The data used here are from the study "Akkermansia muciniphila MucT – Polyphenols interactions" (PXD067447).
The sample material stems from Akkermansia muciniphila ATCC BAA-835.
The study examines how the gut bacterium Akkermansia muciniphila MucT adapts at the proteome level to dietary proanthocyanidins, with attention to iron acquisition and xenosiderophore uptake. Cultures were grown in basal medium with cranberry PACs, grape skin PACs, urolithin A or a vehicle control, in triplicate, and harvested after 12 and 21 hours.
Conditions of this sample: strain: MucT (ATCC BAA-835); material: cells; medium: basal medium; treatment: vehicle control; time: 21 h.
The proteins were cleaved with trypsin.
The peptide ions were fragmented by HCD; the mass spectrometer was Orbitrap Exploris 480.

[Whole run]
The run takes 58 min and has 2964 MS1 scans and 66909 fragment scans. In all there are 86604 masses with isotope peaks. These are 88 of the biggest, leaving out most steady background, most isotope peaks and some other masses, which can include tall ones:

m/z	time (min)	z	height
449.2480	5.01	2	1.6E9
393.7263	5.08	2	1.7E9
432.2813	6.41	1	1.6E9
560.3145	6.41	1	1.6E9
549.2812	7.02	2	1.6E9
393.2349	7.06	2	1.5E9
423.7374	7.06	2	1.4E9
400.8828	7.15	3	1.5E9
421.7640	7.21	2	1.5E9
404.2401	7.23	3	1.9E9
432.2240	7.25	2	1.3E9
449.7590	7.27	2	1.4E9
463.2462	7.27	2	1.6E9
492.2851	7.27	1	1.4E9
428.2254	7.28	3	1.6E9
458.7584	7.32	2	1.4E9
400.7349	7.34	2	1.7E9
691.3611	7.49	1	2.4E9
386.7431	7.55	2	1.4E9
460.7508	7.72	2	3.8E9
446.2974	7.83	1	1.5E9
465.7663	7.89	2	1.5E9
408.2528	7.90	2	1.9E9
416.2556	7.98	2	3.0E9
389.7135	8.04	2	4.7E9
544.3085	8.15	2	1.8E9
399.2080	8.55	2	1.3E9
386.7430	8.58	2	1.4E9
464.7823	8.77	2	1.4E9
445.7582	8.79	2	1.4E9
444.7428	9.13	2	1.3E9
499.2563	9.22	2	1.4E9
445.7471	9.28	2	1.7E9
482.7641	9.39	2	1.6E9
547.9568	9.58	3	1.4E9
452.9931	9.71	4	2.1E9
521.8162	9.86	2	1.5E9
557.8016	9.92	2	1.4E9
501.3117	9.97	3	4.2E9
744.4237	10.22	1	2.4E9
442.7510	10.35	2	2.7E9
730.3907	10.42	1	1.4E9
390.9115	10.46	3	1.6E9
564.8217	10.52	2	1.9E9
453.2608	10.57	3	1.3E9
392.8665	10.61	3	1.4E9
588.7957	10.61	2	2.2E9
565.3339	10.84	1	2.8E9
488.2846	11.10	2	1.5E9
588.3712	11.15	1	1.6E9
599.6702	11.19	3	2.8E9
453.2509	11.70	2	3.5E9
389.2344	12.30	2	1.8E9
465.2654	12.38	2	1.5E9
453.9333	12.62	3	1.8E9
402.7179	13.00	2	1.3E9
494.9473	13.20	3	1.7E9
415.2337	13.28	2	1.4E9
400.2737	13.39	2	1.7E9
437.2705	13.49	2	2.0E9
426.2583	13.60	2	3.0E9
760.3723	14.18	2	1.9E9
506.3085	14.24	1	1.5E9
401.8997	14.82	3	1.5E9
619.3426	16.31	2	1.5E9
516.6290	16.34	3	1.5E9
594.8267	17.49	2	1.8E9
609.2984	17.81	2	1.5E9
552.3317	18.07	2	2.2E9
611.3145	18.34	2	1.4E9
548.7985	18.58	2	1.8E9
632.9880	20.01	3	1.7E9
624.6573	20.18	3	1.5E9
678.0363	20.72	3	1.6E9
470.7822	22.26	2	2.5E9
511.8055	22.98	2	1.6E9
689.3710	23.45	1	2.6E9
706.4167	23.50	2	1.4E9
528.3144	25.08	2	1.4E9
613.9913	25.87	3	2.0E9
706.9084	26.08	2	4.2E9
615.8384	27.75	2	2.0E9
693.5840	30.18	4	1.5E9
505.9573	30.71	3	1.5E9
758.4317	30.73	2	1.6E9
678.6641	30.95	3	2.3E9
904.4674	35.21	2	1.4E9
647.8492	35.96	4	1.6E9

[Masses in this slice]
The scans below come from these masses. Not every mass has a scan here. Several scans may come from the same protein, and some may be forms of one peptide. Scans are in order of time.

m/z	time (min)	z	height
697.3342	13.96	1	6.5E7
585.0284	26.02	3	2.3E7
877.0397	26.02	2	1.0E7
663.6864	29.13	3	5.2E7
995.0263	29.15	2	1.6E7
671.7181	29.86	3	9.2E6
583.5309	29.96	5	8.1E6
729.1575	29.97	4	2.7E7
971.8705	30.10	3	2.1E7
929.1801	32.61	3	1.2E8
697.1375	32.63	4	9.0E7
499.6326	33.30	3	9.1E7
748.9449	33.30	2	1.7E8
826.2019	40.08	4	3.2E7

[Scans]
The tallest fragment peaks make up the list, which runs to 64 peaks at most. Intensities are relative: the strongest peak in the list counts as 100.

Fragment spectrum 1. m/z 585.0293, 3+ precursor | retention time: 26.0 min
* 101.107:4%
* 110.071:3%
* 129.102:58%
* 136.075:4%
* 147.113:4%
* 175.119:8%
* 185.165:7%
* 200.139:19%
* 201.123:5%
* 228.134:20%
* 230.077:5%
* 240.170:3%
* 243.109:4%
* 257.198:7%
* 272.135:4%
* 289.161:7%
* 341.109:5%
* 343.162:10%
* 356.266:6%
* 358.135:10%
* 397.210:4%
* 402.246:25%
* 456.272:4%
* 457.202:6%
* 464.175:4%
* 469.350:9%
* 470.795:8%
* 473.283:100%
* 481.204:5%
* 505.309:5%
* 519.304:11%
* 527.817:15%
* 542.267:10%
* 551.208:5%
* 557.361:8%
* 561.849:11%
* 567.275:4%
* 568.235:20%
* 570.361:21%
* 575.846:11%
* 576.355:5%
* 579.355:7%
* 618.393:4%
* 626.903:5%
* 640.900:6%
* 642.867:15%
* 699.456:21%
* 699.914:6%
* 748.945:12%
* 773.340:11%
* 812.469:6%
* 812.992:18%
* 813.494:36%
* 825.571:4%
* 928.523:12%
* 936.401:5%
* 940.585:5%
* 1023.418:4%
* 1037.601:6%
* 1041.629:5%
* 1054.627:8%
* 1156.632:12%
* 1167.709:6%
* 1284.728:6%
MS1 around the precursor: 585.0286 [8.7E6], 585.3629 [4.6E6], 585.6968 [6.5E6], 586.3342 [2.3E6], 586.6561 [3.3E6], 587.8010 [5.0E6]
Candidate: KKVIKDLDNLLALNR
Estimated probability: 99%
Protein: Uncharacterized protein (Amuc_1910, B2UNK8)
Fragment matches:
175.119,y1
289.161,y2
402.246,y3
473.283,y4
699.456,y6
813.494,y7
928.523,y8
1156.632,y10
1284.728,y11
642.867,y11²⁺
748.945,y13²⁺
812.992,y14²⁺
257.198,b2
129.102,b2²⁺
356.266,b3
469.350,b4
940.585,b8
470.795,b8²⁺
1054.627,b9
527.817,b9²⁺
1167.709,b10
640.900,b11²⁺
272.135,y2-NH3
240.170,b2-NH3
1037.601,b9-NH3
519.304,b9-NH3²⁺
575.846,b10-NH3²⁺
101.107,a1
579.355,precursor-NH3³⁺
200.139,int NL-CO
228.134,int NL
230.077,int DN
343.162,int LDN

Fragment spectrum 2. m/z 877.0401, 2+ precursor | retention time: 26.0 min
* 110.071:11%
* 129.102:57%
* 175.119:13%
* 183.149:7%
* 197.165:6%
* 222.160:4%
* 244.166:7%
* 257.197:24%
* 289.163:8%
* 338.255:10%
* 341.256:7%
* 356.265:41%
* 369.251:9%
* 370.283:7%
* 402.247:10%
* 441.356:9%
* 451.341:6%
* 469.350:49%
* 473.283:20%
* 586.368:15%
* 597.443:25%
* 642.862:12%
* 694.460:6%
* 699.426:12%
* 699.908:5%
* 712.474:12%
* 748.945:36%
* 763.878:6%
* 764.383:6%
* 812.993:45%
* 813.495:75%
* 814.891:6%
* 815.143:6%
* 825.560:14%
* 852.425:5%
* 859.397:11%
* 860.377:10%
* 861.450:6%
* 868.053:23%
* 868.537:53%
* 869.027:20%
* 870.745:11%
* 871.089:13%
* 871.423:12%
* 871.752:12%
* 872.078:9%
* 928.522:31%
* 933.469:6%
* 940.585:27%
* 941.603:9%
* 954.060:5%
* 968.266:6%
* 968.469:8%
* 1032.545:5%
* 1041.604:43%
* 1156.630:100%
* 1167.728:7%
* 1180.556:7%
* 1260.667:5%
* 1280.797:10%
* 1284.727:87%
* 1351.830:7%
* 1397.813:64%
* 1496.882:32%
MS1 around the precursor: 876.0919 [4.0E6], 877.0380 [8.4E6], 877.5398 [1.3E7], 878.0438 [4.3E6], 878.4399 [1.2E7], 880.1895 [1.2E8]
Same neutral mass as scan 1, at another charge and at about the same time. Recurring here: scan 1's y4, y7, y8, y10, y11, y11²⁺, y13²⁺ and y14²⁺.
Candidate: KKVIKDLDNLLALNR
Estimated probability: 99%
Protein: Uncharacterized protein (Amuc_1910, B2UNK8)
Fragment matches:
175.119,y1
289.163,y2
402.247,y3
473.283,y4
586.368,y5
813.495,y7
928.522,y8
1041.604,y9
1156.630,y10
1284.727,y11
642.862,y11²⁺
1397.813,y12
1496.882,y13
748.945,y13²⁺
812.993,y14²⁺
257.197,b2
356.265,b3
469.350,b4
597.443,b5
712.474,b6
825.560,b7
940.585,b8
1280.797,b11
1351.830,b12
338.255,b3-H2O
451.341,b4-H2O
694.460,b6-H2O
441.356,a4
341.256,int KVI

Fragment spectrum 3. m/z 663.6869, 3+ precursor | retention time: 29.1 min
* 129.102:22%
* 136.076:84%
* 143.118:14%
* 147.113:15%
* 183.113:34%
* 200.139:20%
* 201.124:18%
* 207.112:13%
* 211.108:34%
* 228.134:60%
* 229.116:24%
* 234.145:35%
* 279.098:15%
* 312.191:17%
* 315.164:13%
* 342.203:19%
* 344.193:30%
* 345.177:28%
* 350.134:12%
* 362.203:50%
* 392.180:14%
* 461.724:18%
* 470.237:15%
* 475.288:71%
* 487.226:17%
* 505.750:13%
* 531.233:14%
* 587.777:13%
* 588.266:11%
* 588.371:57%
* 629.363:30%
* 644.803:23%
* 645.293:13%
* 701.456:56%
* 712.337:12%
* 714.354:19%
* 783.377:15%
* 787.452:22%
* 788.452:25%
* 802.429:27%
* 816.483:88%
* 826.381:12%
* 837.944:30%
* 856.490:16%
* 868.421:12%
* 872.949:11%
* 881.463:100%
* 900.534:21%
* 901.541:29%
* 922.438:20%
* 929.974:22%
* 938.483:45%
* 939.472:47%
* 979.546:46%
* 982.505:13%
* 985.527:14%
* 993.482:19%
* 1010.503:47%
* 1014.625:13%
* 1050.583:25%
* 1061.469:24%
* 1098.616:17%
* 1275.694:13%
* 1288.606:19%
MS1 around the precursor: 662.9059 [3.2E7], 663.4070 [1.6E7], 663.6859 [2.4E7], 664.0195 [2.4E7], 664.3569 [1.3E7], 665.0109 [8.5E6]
Candidate: LNSAGRDPGAAYDLLIQSK
Estimated probability: 99%
Protein: Uncharacterized protein (Amuc_1910, B2UNK8)
Fragment matches:
147.113,y1
234.145,y2
362.203,y3
475.288,y4
588.371,y5
701.456,y6
816.483,y7
979.546,y8
1050.583,y9
1275.694,y12
802.429,y15²⁺
837.944,y16²⁺
881.463,y17²⁺
938.483,y18²⁺
228.134,b2
315.164,b3
714.354,b7
868.421,b9
939.472,b10
470.237,b10²⁺
1010.503,b11
505.750,b11²⁺
644.803,b13²⁺
129.102,y1-H2O
344.193,y3-H2O
345.177,y3-NH3
872.949,y17-NH3²⁺
929.974,y18-NH3²⁺
211.108,b2-NH3
922.438,b10-NH3
461.724,b10-NH3²⁺
993.482,b11-NH3
200.139,a2
982.505,a11
279.098,int YD
342.203,int DLL
350.134,int AYD
392.180,int YDL
136.076,imm(Y)

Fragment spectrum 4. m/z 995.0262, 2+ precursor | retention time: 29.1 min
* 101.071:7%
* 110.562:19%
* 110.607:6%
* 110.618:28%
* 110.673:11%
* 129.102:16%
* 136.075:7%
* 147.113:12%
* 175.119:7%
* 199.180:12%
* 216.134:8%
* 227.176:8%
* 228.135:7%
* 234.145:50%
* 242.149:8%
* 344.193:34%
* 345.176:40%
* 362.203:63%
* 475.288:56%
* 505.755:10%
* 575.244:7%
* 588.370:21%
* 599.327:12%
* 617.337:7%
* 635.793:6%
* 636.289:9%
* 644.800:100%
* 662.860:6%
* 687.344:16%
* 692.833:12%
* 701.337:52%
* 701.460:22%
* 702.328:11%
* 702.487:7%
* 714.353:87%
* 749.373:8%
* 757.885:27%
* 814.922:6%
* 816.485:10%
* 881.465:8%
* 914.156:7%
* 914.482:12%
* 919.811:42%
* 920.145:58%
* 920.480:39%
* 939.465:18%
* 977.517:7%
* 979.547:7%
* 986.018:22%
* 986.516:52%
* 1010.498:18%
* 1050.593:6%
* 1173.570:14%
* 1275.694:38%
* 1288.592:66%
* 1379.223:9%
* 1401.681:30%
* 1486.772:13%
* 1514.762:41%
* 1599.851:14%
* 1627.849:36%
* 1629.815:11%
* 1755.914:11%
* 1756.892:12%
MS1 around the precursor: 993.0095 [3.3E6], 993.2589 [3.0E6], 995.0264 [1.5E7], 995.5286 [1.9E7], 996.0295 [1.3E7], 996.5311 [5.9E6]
The same neutral mass as scan 3, at another charge and at about the same time. The peaks in common include scan 3's y4, y5, y6, y7, y8, y9, y12 and y17²⁺.
Candidate: LNSAGRDPGAAYDLLIQSK
Estimated probability: 99%
Protein: Uncharacterized protein (Amuc_1910, B2UNK8)
Fragment matches:
147.113,y1
234.145,y2
362.203,y3
475.288,y4
588.370,y5
701.460,y6
816.485,y7
979.547,y8
1050.593,y9
1275.694,y12
881.465,y17²⁺
228.135,b2
599.327,b6
714.353,b7
939.465,b10
1010.498,b11
505.755,b11²⁺
1173.570,b12
1288.592,b13
644.800,b13²⁺
1401.681,b14
701.337,b14²⁺
1514.762,b15
757.885,b15²⁺
1627.849,b16
1755.914,b17
129.102,y1-H2O
216.134,y2-H2O
344.193,y3-H2O
345.176,y3-NH3
635.793,b13-H2O²⁺
636.289,b13-NH3²⁺
692.833,b14-NH3²⁺
749.373,b15-NH3²⁺
1486.772,a15
1599.851,a16
986.018,precursor-H2O²⁺
986.516,precursor-NH3²⁺
199.180,int LL-CO
227.176,int LL
242.149,int IQ
575.244,int PGAAYD
101.071,imm(Q)
136.075,imm(Y)

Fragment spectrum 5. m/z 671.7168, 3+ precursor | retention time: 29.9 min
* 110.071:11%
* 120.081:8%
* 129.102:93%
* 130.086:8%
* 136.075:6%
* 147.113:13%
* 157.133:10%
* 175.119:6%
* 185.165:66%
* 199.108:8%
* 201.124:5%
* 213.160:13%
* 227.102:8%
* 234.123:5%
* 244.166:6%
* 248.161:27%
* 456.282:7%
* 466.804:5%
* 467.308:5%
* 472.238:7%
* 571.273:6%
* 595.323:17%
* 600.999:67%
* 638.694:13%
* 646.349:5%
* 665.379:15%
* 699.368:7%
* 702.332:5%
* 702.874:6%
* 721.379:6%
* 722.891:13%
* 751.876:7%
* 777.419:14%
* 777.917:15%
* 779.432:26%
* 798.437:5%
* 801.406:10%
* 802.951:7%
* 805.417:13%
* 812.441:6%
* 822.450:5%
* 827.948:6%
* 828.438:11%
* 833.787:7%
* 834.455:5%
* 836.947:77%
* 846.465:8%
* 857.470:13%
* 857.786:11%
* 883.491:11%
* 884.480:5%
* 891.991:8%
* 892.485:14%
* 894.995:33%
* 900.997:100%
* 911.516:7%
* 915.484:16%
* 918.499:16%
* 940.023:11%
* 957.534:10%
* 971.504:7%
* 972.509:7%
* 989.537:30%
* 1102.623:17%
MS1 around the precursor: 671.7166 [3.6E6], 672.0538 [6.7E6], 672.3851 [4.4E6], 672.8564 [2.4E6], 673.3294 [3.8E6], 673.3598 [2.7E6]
Candidate: VIKDLDNLLALNRSAETK
Estimated probability: 99%
Protein: Uncharacterized protein (Amuc_1910, B2UNK8)
Fragment matches:
147.113,y1
248.161,y2
805.417,y7
918.499,y8
989.537,y9
1102.623,y10
665.379,y12²⁺
722.891,y13²⁺
779.432,y14²⁺
836.947,y15²⁺
900.997,y16²⁺
600.999,y16³⁺
957.534,y17²⁺
638.694,y17³⁺
213.160,b2
456.282,b4
798.437,b7
911.516,b8
883.491,b16²⁺
129.102,y1-H2O
130.086,y1-NH3
972.509,y9-NH3
827.948,y15-H2O²⁺
828.438,y15-NH3²⁺
891.991,y16-H2O²⁺
892.485,y16-NH3²⁺
185.165,a2
472.238,int KDLD

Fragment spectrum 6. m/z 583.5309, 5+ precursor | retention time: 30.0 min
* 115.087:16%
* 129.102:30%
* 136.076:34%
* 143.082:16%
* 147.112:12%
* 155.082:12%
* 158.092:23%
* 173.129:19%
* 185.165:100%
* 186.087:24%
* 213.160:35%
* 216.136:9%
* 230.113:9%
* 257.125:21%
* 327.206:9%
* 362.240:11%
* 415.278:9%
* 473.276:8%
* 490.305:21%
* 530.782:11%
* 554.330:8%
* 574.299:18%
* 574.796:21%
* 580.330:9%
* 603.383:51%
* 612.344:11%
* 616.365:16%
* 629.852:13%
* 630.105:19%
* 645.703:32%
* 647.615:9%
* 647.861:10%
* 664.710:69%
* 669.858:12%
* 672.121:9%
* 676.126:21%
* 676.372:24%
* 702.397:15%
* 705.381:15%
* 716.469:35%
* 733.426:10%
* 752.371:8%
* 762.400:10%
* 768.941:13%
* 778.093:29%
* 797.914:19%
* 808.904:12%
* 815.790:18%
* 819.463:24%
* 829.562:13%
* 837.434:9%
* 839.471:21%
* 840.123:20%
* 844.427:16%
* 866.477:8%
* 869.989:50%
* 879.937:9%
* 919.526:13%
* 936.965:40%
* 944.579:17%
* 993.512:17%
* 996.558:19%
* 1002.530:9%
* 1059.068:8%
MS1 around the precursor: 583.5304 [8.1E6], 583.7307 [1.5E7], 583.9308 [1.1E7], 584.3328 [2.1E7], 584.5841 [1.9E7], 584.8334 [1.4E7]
Candidate: VINAAISKLNSAGRDPGAAYDLLIQSKK
Estimated probability: 99%
Protein: Uncharacterized protein (Amuc_1910, B2UNK8)
Fragment matches:
147.112,y1
362.240,y3
490.305,y4
603.383,y5
716.469,y6
829.562,y7
415.278,y7²⁺
944.579,y8
554.330,y9²⁺
702.397,y13²⁺
866.477,y16²⁺
1002.530,y19²⁺
1059.068,y20²⁺
778.093,y22³⁺
815.790,y23³⁺
839.471,y24³⁺
213.160,b2
327.206,b3
129.102,y1-H2O
473.276,y4-NH3
616.365,y11-H2O²⁺
993.512,y19-H2O²⁺
185.165,a2
115.087,int AA-CO
143.082,int AA
155.082,int PG
158.092,int NA-CO
186.087,int NA
216.136,int SK
257.125,int NAA
136.076,imm(Y)

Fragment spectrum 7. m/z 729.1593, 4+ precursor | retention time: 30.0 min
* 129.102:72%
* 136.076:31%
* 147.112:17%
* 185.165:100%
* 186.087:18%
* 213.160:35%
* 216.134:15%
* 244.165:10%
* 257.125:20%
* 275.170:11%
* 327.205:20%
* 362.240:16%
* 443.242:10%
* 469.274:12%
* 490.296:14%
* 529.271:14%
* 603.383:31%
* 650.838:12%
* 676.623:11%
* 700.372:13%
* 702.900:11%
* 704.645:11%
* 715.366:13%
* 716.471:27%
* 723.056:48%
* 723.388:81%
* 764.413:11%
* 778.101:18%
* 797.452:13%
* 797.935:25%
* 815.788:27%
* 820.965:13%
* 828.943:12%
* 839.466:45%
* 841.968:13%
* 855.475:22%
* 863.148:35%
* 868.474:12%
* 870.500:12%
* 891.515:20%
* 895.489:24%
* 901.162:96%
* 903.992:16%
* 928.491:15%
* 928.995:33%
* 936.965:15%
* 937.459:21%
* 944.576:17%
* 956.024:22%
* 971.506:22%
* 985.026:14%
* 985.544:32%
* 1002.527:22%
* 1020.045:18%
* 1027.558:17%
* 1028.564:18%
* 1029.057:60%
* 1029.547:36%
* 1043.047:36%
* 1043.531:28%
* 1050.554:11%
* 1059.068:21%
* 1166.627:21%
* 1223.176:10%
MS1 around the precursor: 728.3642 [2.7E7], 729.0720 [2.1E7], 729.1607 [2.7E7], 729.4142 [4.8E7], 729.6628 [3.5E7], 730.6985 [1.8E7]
Same neutral mass as scan 6, at another charge and at about the same time. Shared peaks include scan 6's y5, y6, y8, y19²⁺, y20²⁺, y22³⁺, y23³⁺ and y24³⁺.
Candidate: VINAAISKLNSAGRDPGAAYDLLIQSKK
Estimated probability: 99%
Protein: Uncharacterized protein (Amuc_1910, B2UNK8)
Fragment matches:
147.112,y1
362.240,y3
490.296,y4
603.383,y5
716.471,y6
944.576,y8
1002.527,y19²⁺
1059.068,y20²⁺
1166.627,y22²⁺
778.101,y22³⁺
1223.176,y23²⁺
815.788,y23³⁺
839.466,y24³⁺
863.148,y25³⁺
901.162,y26³⁺
213.160,b2
327.205,b3
469.274,b5
868.474,b18²⁺
903.992,b19²⁺
985.544,b20²⁺
1043.047,b21²⁺
129.102,y1-H2O
828.943,y15-H2O²⁺
1050.554,y20-NH3²⁺
895.489,b19-NH3²⁺
185.165,a2
186.087,int NA
216.134,int SK
257.125,int NAA
136.076,imm(Y)

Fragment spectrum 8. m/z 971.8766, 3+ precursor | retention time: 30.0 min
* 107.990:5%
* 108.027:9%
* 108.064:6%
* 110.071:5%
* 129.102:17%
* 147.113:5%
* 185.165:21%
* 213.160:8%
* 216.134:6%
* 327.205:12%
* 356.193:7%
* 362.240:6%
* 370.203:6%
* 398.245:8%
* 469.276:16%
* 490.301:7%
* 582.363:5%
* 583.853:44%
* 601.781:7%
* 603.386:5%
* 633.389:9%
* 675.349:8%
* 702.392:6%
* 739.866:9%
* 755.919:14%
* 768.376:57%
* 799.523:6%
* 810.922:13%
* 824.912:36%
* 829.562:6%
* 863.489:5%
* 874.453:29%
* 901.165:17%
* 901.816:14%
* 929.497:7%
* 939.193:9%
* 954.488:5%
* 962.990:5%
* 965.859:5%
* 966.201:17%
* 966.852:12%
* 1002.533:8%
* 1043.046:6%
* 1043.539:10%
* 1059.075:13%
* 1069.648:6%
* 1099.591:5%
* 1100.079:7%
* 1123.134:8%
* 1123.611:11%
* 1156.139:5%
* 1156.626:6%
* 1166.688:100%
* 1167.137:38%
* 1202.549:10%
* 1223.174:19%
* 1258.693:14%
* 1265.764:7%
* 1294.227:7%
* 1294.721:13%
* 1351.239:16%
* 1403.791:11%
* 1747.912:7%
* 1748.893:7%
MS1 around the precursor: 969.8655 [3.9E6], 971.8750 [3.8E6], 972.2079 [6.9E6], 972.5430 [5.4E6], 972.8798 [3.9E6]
The same neutral mass as scan 7, in a different charge state and at about the same time. Shared peaks include scan 7's y1, y3, y4, y5, y19²⁺, y20²⁺, y23²⁺ and y26³⁺.
Candidate: VINAAISKLNSAGRDPGAAYDLLIQSKK
Estimated probability: 99%
Protein: Uncharacterized protein (Amuc_1910, B2UNK8)
Fragment matches:
147.113,y1
362.240,y3
490.301,y4
603.386,y5
829.562,y7
1403.791,y13
702.392,y13²⁺
1002.533,y19²⁺
1059.075,y20²⁺
1123.134,y21²⁺
1223.174,y23²⁺
1258.693,y24²⁺
1294.227,y25²⁺
1351.239,y26²⁺
901.165,y26³⁺
213.160,b2
327.205,b3
398.245,b4
469.276,b5
582.363,b6
755.919,b15²⁺
1043.046,b21²⁺
1099.591,b22²⁺
1156.139,b23²⁺
129.102,y1-H2O
185.165,a2
965.859,precursor-H2O³⁺
966.201,precursor-NH3³⁺
1043.539,b21²⁺ isotope
1294.721,y25²⁺ isotope

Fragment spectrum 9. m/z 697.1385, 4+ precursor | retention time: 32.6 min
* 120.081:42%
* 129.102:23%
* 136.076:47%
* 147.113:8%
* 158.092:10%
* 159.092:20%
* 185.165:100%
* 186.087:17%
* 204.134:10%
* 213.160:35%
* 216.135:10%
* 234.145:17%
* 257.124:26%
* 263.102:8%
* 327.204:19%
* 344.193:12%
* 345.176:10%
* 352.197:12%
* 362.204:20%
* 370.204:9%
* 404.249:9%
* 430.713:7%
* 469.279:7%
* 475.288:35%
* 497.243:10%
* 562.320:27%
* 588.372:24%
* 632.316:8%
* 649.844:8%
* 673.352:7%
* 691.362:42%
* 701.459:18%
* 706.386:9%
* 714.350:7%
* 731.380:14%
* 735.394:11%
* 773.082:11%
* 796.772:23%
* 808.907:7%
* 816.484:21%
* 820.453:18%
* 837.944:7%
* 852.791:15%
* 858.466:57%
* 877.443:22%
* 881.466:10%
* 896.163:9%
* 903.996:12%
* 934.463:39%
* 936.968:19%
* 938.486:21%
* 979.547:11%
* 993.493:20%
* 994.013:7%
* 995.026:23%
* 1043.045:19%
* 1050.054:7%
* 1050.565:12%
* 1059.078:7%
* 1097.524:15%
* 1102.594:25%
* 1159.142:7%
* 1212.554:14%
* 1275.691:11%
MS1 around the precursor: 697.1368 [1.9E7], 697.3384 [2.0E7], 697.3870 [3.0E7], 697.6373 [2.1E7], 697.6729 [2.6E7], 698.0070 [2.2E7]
Relative to scan 8, this peptide measures about 128.08 Da lighter. Recurring here: scan 8's b2, b3, b5, b21²⁺ and y1. Shifted by that mass, divided by the ion's charge: scan 8's y13 to 1275.691 (y12 here), y19²⁺ to 938.486 (y18²⁺ here), y20²⁺ to 995.026 (y19²⁺ here), y21²⁺ to 1059.078 (y20²⁺ here), y23²⁺ to 1159.142 (y22²⁺ here).
Candidate: VINAAISKLNSAGRDPGAAYDLLIQSK
Estimated probability: 99%
Protein: Uncharacterized protein (Amuc_1910, B2UNK8)
Fragment matches:
147.113,y1
234.145,y2
362.204,y3
475.288,y4
588.372,y5
701.459,y6
816.484,y7
979.547,y8
1275.691,y12
837.944,y16²⁺
881.466,y17²⁺
938.486,y18²⁺
995.026,y19²⁺
1059.078,y20²⁺
706.386,y20³⁺
1102.594,y21²⁺
735.394,y21³⁺
1159.142,y22²⁺
773.082,y22³⁺
796.772,y23³⁺
820.453,y24³⁺
858.466,y25³⁺
896.163,y26³⁺
213.160,b2
327.204,b3
469.279,b5
903.996,b19²⁺
1043.045,b21²⁺
129.102,y1-H2O
216.135,y2-H2O
344.193,y3-H2O
345.176,y3-NH3
1050.054,y20-H2O²⁺
185.165,a2
158.092,int NA-CO
186.087,int NA
257.124,int NAA
136.076,imm(Y)
Likely interfering peptide: FNKQNVFDYGWESASLGK (3+), giving y2 204.134, y4 404.249, y6 562.320, b5 632.316, y7 691.362, b6 731.380, y8 877.443, y9 934.463, y10 1097.524, y11 1212.554

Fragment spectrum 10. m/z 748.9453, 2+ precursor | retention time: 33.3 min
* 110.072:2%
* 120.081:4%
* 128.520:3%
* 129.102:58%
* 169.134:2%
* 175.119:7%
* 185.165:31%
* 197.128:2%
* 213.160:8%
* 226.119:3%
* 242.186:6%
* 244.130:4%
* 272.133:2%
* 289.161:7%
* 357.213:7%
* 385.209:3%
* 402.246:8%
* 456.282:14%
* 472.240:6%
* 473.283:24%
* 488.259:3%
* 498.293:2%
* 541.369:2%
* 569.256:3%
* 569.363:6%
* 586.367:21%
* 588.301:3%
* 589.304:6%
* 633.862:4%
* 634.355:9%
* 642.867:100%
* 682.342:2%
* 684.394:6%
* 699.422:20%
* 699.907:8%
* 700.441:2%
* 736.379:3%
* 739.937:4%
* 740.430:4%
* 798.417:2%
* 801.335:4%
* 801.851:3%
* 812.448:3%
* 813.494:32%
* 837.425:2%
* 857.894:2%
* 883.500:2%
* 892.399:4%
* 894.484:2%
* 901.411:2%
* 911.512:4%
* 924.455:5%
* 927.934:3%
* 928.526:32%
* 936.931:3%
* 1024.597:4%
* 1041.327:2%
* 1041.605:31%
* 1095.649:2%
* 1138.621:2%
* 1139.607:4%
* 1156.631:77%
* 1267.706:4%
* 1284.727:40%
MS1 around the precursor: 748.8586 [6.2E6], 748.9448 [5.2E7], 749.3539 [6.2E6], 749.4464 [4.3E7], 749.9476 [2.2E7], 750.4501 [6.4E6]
Against scan 2, the neutral mass is about 256.19 Da lighter. Shared peaks include scan 2's y4, y5, y7, y8, y9, y10, y11 and y11²⁺. Shifted by that mass: that scan's b4 to 213.160 (b2 here), b6 to 456.282 (b4 here), b7 to 569.363 (b5 here), b8 to 684.394 (b6 here), b11 to 1024.597 (b9 here).
Candidate: VIKDLDNLLALNR
Estimated probability: 99%
Protein: Uncharacterized protein (Amuc_1910, B2UNK8)
Fragment matches:
175.119,y1
289.161,y2
402.246,y3
473.283,y4
586.367,y5
813.494,y7
928.526,y8
1041.605,y9
1156.631,y10
1284.727,y11
642.867,y11²⁺
213.160,b2
456.282,b4
569.363,b5
684.394,b6
911.512,b8
1024.597,b9
1095.649,b10
272.133,y2-NH3
1138.621,y10-H2O
1139.607,y10-NH3
1267.706,y11-NH3
633.862,y11-H2O²⁺
634.355,y11-NH3²⁺
185.165,a2
541.369,a5
739.937,precursor-H2O²⁺
740.430,precursor-NH3²⁺
242.186,int IK
244.130,int KD
357.213,int IKD
472.240,int KDLD

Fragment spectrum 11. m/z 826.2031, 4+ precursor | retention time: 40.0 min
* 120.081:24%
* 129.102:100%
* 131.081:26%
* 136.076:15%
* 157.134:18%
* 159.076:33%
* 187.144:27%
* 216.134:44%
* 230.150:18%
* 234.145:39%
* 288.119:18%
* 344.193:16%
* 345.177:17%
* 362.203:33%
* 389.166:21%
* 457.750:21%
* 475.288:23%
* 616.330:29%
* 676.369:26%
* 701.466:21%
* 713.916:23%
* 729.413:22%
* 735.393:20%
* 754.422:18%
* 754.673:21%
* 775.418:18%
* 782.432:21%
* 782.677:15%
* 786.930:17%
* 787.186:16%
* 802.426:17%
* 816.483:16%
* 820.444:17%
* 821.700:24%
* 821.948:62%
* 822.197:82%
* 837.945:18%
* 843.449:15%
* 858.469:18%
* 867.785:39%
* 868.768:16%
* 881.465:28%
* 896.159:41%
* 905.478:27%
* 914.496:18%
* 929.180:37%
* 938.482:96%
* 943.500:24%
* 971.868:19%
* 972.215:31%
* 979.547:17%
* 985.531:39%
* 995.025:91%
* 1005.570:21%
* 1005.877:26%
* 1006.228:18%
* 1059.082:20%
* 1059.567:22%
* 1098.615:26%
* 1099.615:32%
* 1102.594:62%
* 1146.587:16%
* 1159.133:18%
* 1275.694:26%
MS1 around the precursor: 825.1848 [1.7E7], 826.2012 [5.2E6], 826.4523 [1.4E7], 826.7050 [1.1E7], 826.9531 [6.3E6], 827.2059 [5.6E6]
Relative to scan 9, the neutral mass is about 516.26 Da heavier. The peaks in common include scan 9's y19²⁺, y20²⁺, y21²⁺, y21³⁺, y22²⁺, y24³⁺, y25³⁺ and y26³⁺. Shifted by that mass: scan 9's b2 to 729.413 (b7 here), b3 to 843.449 (b8 here), b5 to 985.531 (b10 here).
Candidate: SAETKVINAAISKLNSAGRDPGAAYDLLIQSK
Estimated probability: 99%
Protein: Uncharacterized protein (Amuc_1910, B2UNK8)
Fragment matches:
234.145,y2
362.203,y3
475.288,y4
816.483,y7
979.547,y8
1275.694,y12
802.426,y15²⁺
837.945,y16²⁺
881.465,y17²⁺
938.482,y18²⁺
995.025,y19²⁺
1059.082,y20²⁺
1102.594,y21²⁺
735.393,y21³⁺
1159.133,y22²⁺
820.444,y24³⁺
858.469,y25³⁺
896.159,y26³⁺
929.180,y27³⁺
971.868,y28³⁺
1005.570,y29³⁺
754.422,y29⁴⁺
159.076,b2
288.119,b3
389.166,b4
616.330,b6
729.413,b7
843.449,b8
914.496,b9
457.750,b9²⁺
985.531,b10
1098.615,b11
713.916,b14²⁺
676.369,b20³⁺
867.785,b26³⁺
905.478,b27³⁺
129.102,y1-H2O
216.134,y2-H2O
344.193,y3-H2O
345.177,y3-NH3
131.081,a2
821.700,precursor-H2O⁴⁺
821.948,precursor-NH3⁴⁺
230.150,int TK
136.076,imm(Y)
754.673,y29⁴⁺ isotope
822.197,precursor-NH3⁴⁺ isotope
1099.615,b11 isotope

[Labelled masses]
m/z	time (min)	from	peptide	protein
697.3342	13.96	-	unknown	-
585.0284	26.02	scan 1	KKVIKDLDNLLALNR	Uncharacterized protein (B2UNK8)
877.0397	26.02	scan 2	KKVIKDLDNLLALNR	Uncharacterized protein (B2UNK8)
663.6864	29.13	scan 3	LNSAGRDPGAAYDLLIQSK	Uncharacterized protein (B2UNK8)
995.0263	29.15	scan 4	LNSAGRDPGAAYDLLIQSK	Uncharacterized protein (B2UNK8)
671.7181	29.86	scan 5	VIKDLDNLLALNRSAETK	Uncharacterized protein (B2UNK8)
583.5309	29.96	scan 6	VINAAISKLNSAGRDPGAAYDLLIQSKK	Uncharacterized protein (B2UNK8)
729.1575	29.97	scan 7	VINAAISKLNSAGRDPGAAYDLLIQSKK	Uncharacterized protein (B2UNK8)
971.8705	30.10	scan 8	VINAAISKLNSAGRDPGAAYDLLIQSKK	Uncharacterized protein (B2UNK8)
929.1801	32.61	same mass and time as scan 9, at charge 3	VINAAISKLNSAGRDPGAAYDLLIQSK	Uncharacterized protein (B2UNK8)
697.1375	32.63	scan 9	VINAAISKLNSAGRDPGAAYDLLIQSK	Uncharacterized protein (B2UNK8)
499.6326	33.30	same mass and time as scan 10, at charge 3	VIKDLDNLLALNR	Uncharacterized protein (B2UNK8)
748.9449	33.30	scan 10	VIKDLDNLLALNR	Uncharacterized protein (B2UNK8)
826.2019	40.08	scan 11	SAETKVINAAISKLNSAGRDPGAAYDLLIQSK	Uncharacterized protein (B2UNK8)

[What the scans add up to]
- Scans 1, 2, 3, 4, 5, 6, 7, 8, 9, 10 and 11: 7 peptides of Uncharacterized protein (Amuc_1910, B2UNK8). These scans cover residues 30-77 of its 426 residues.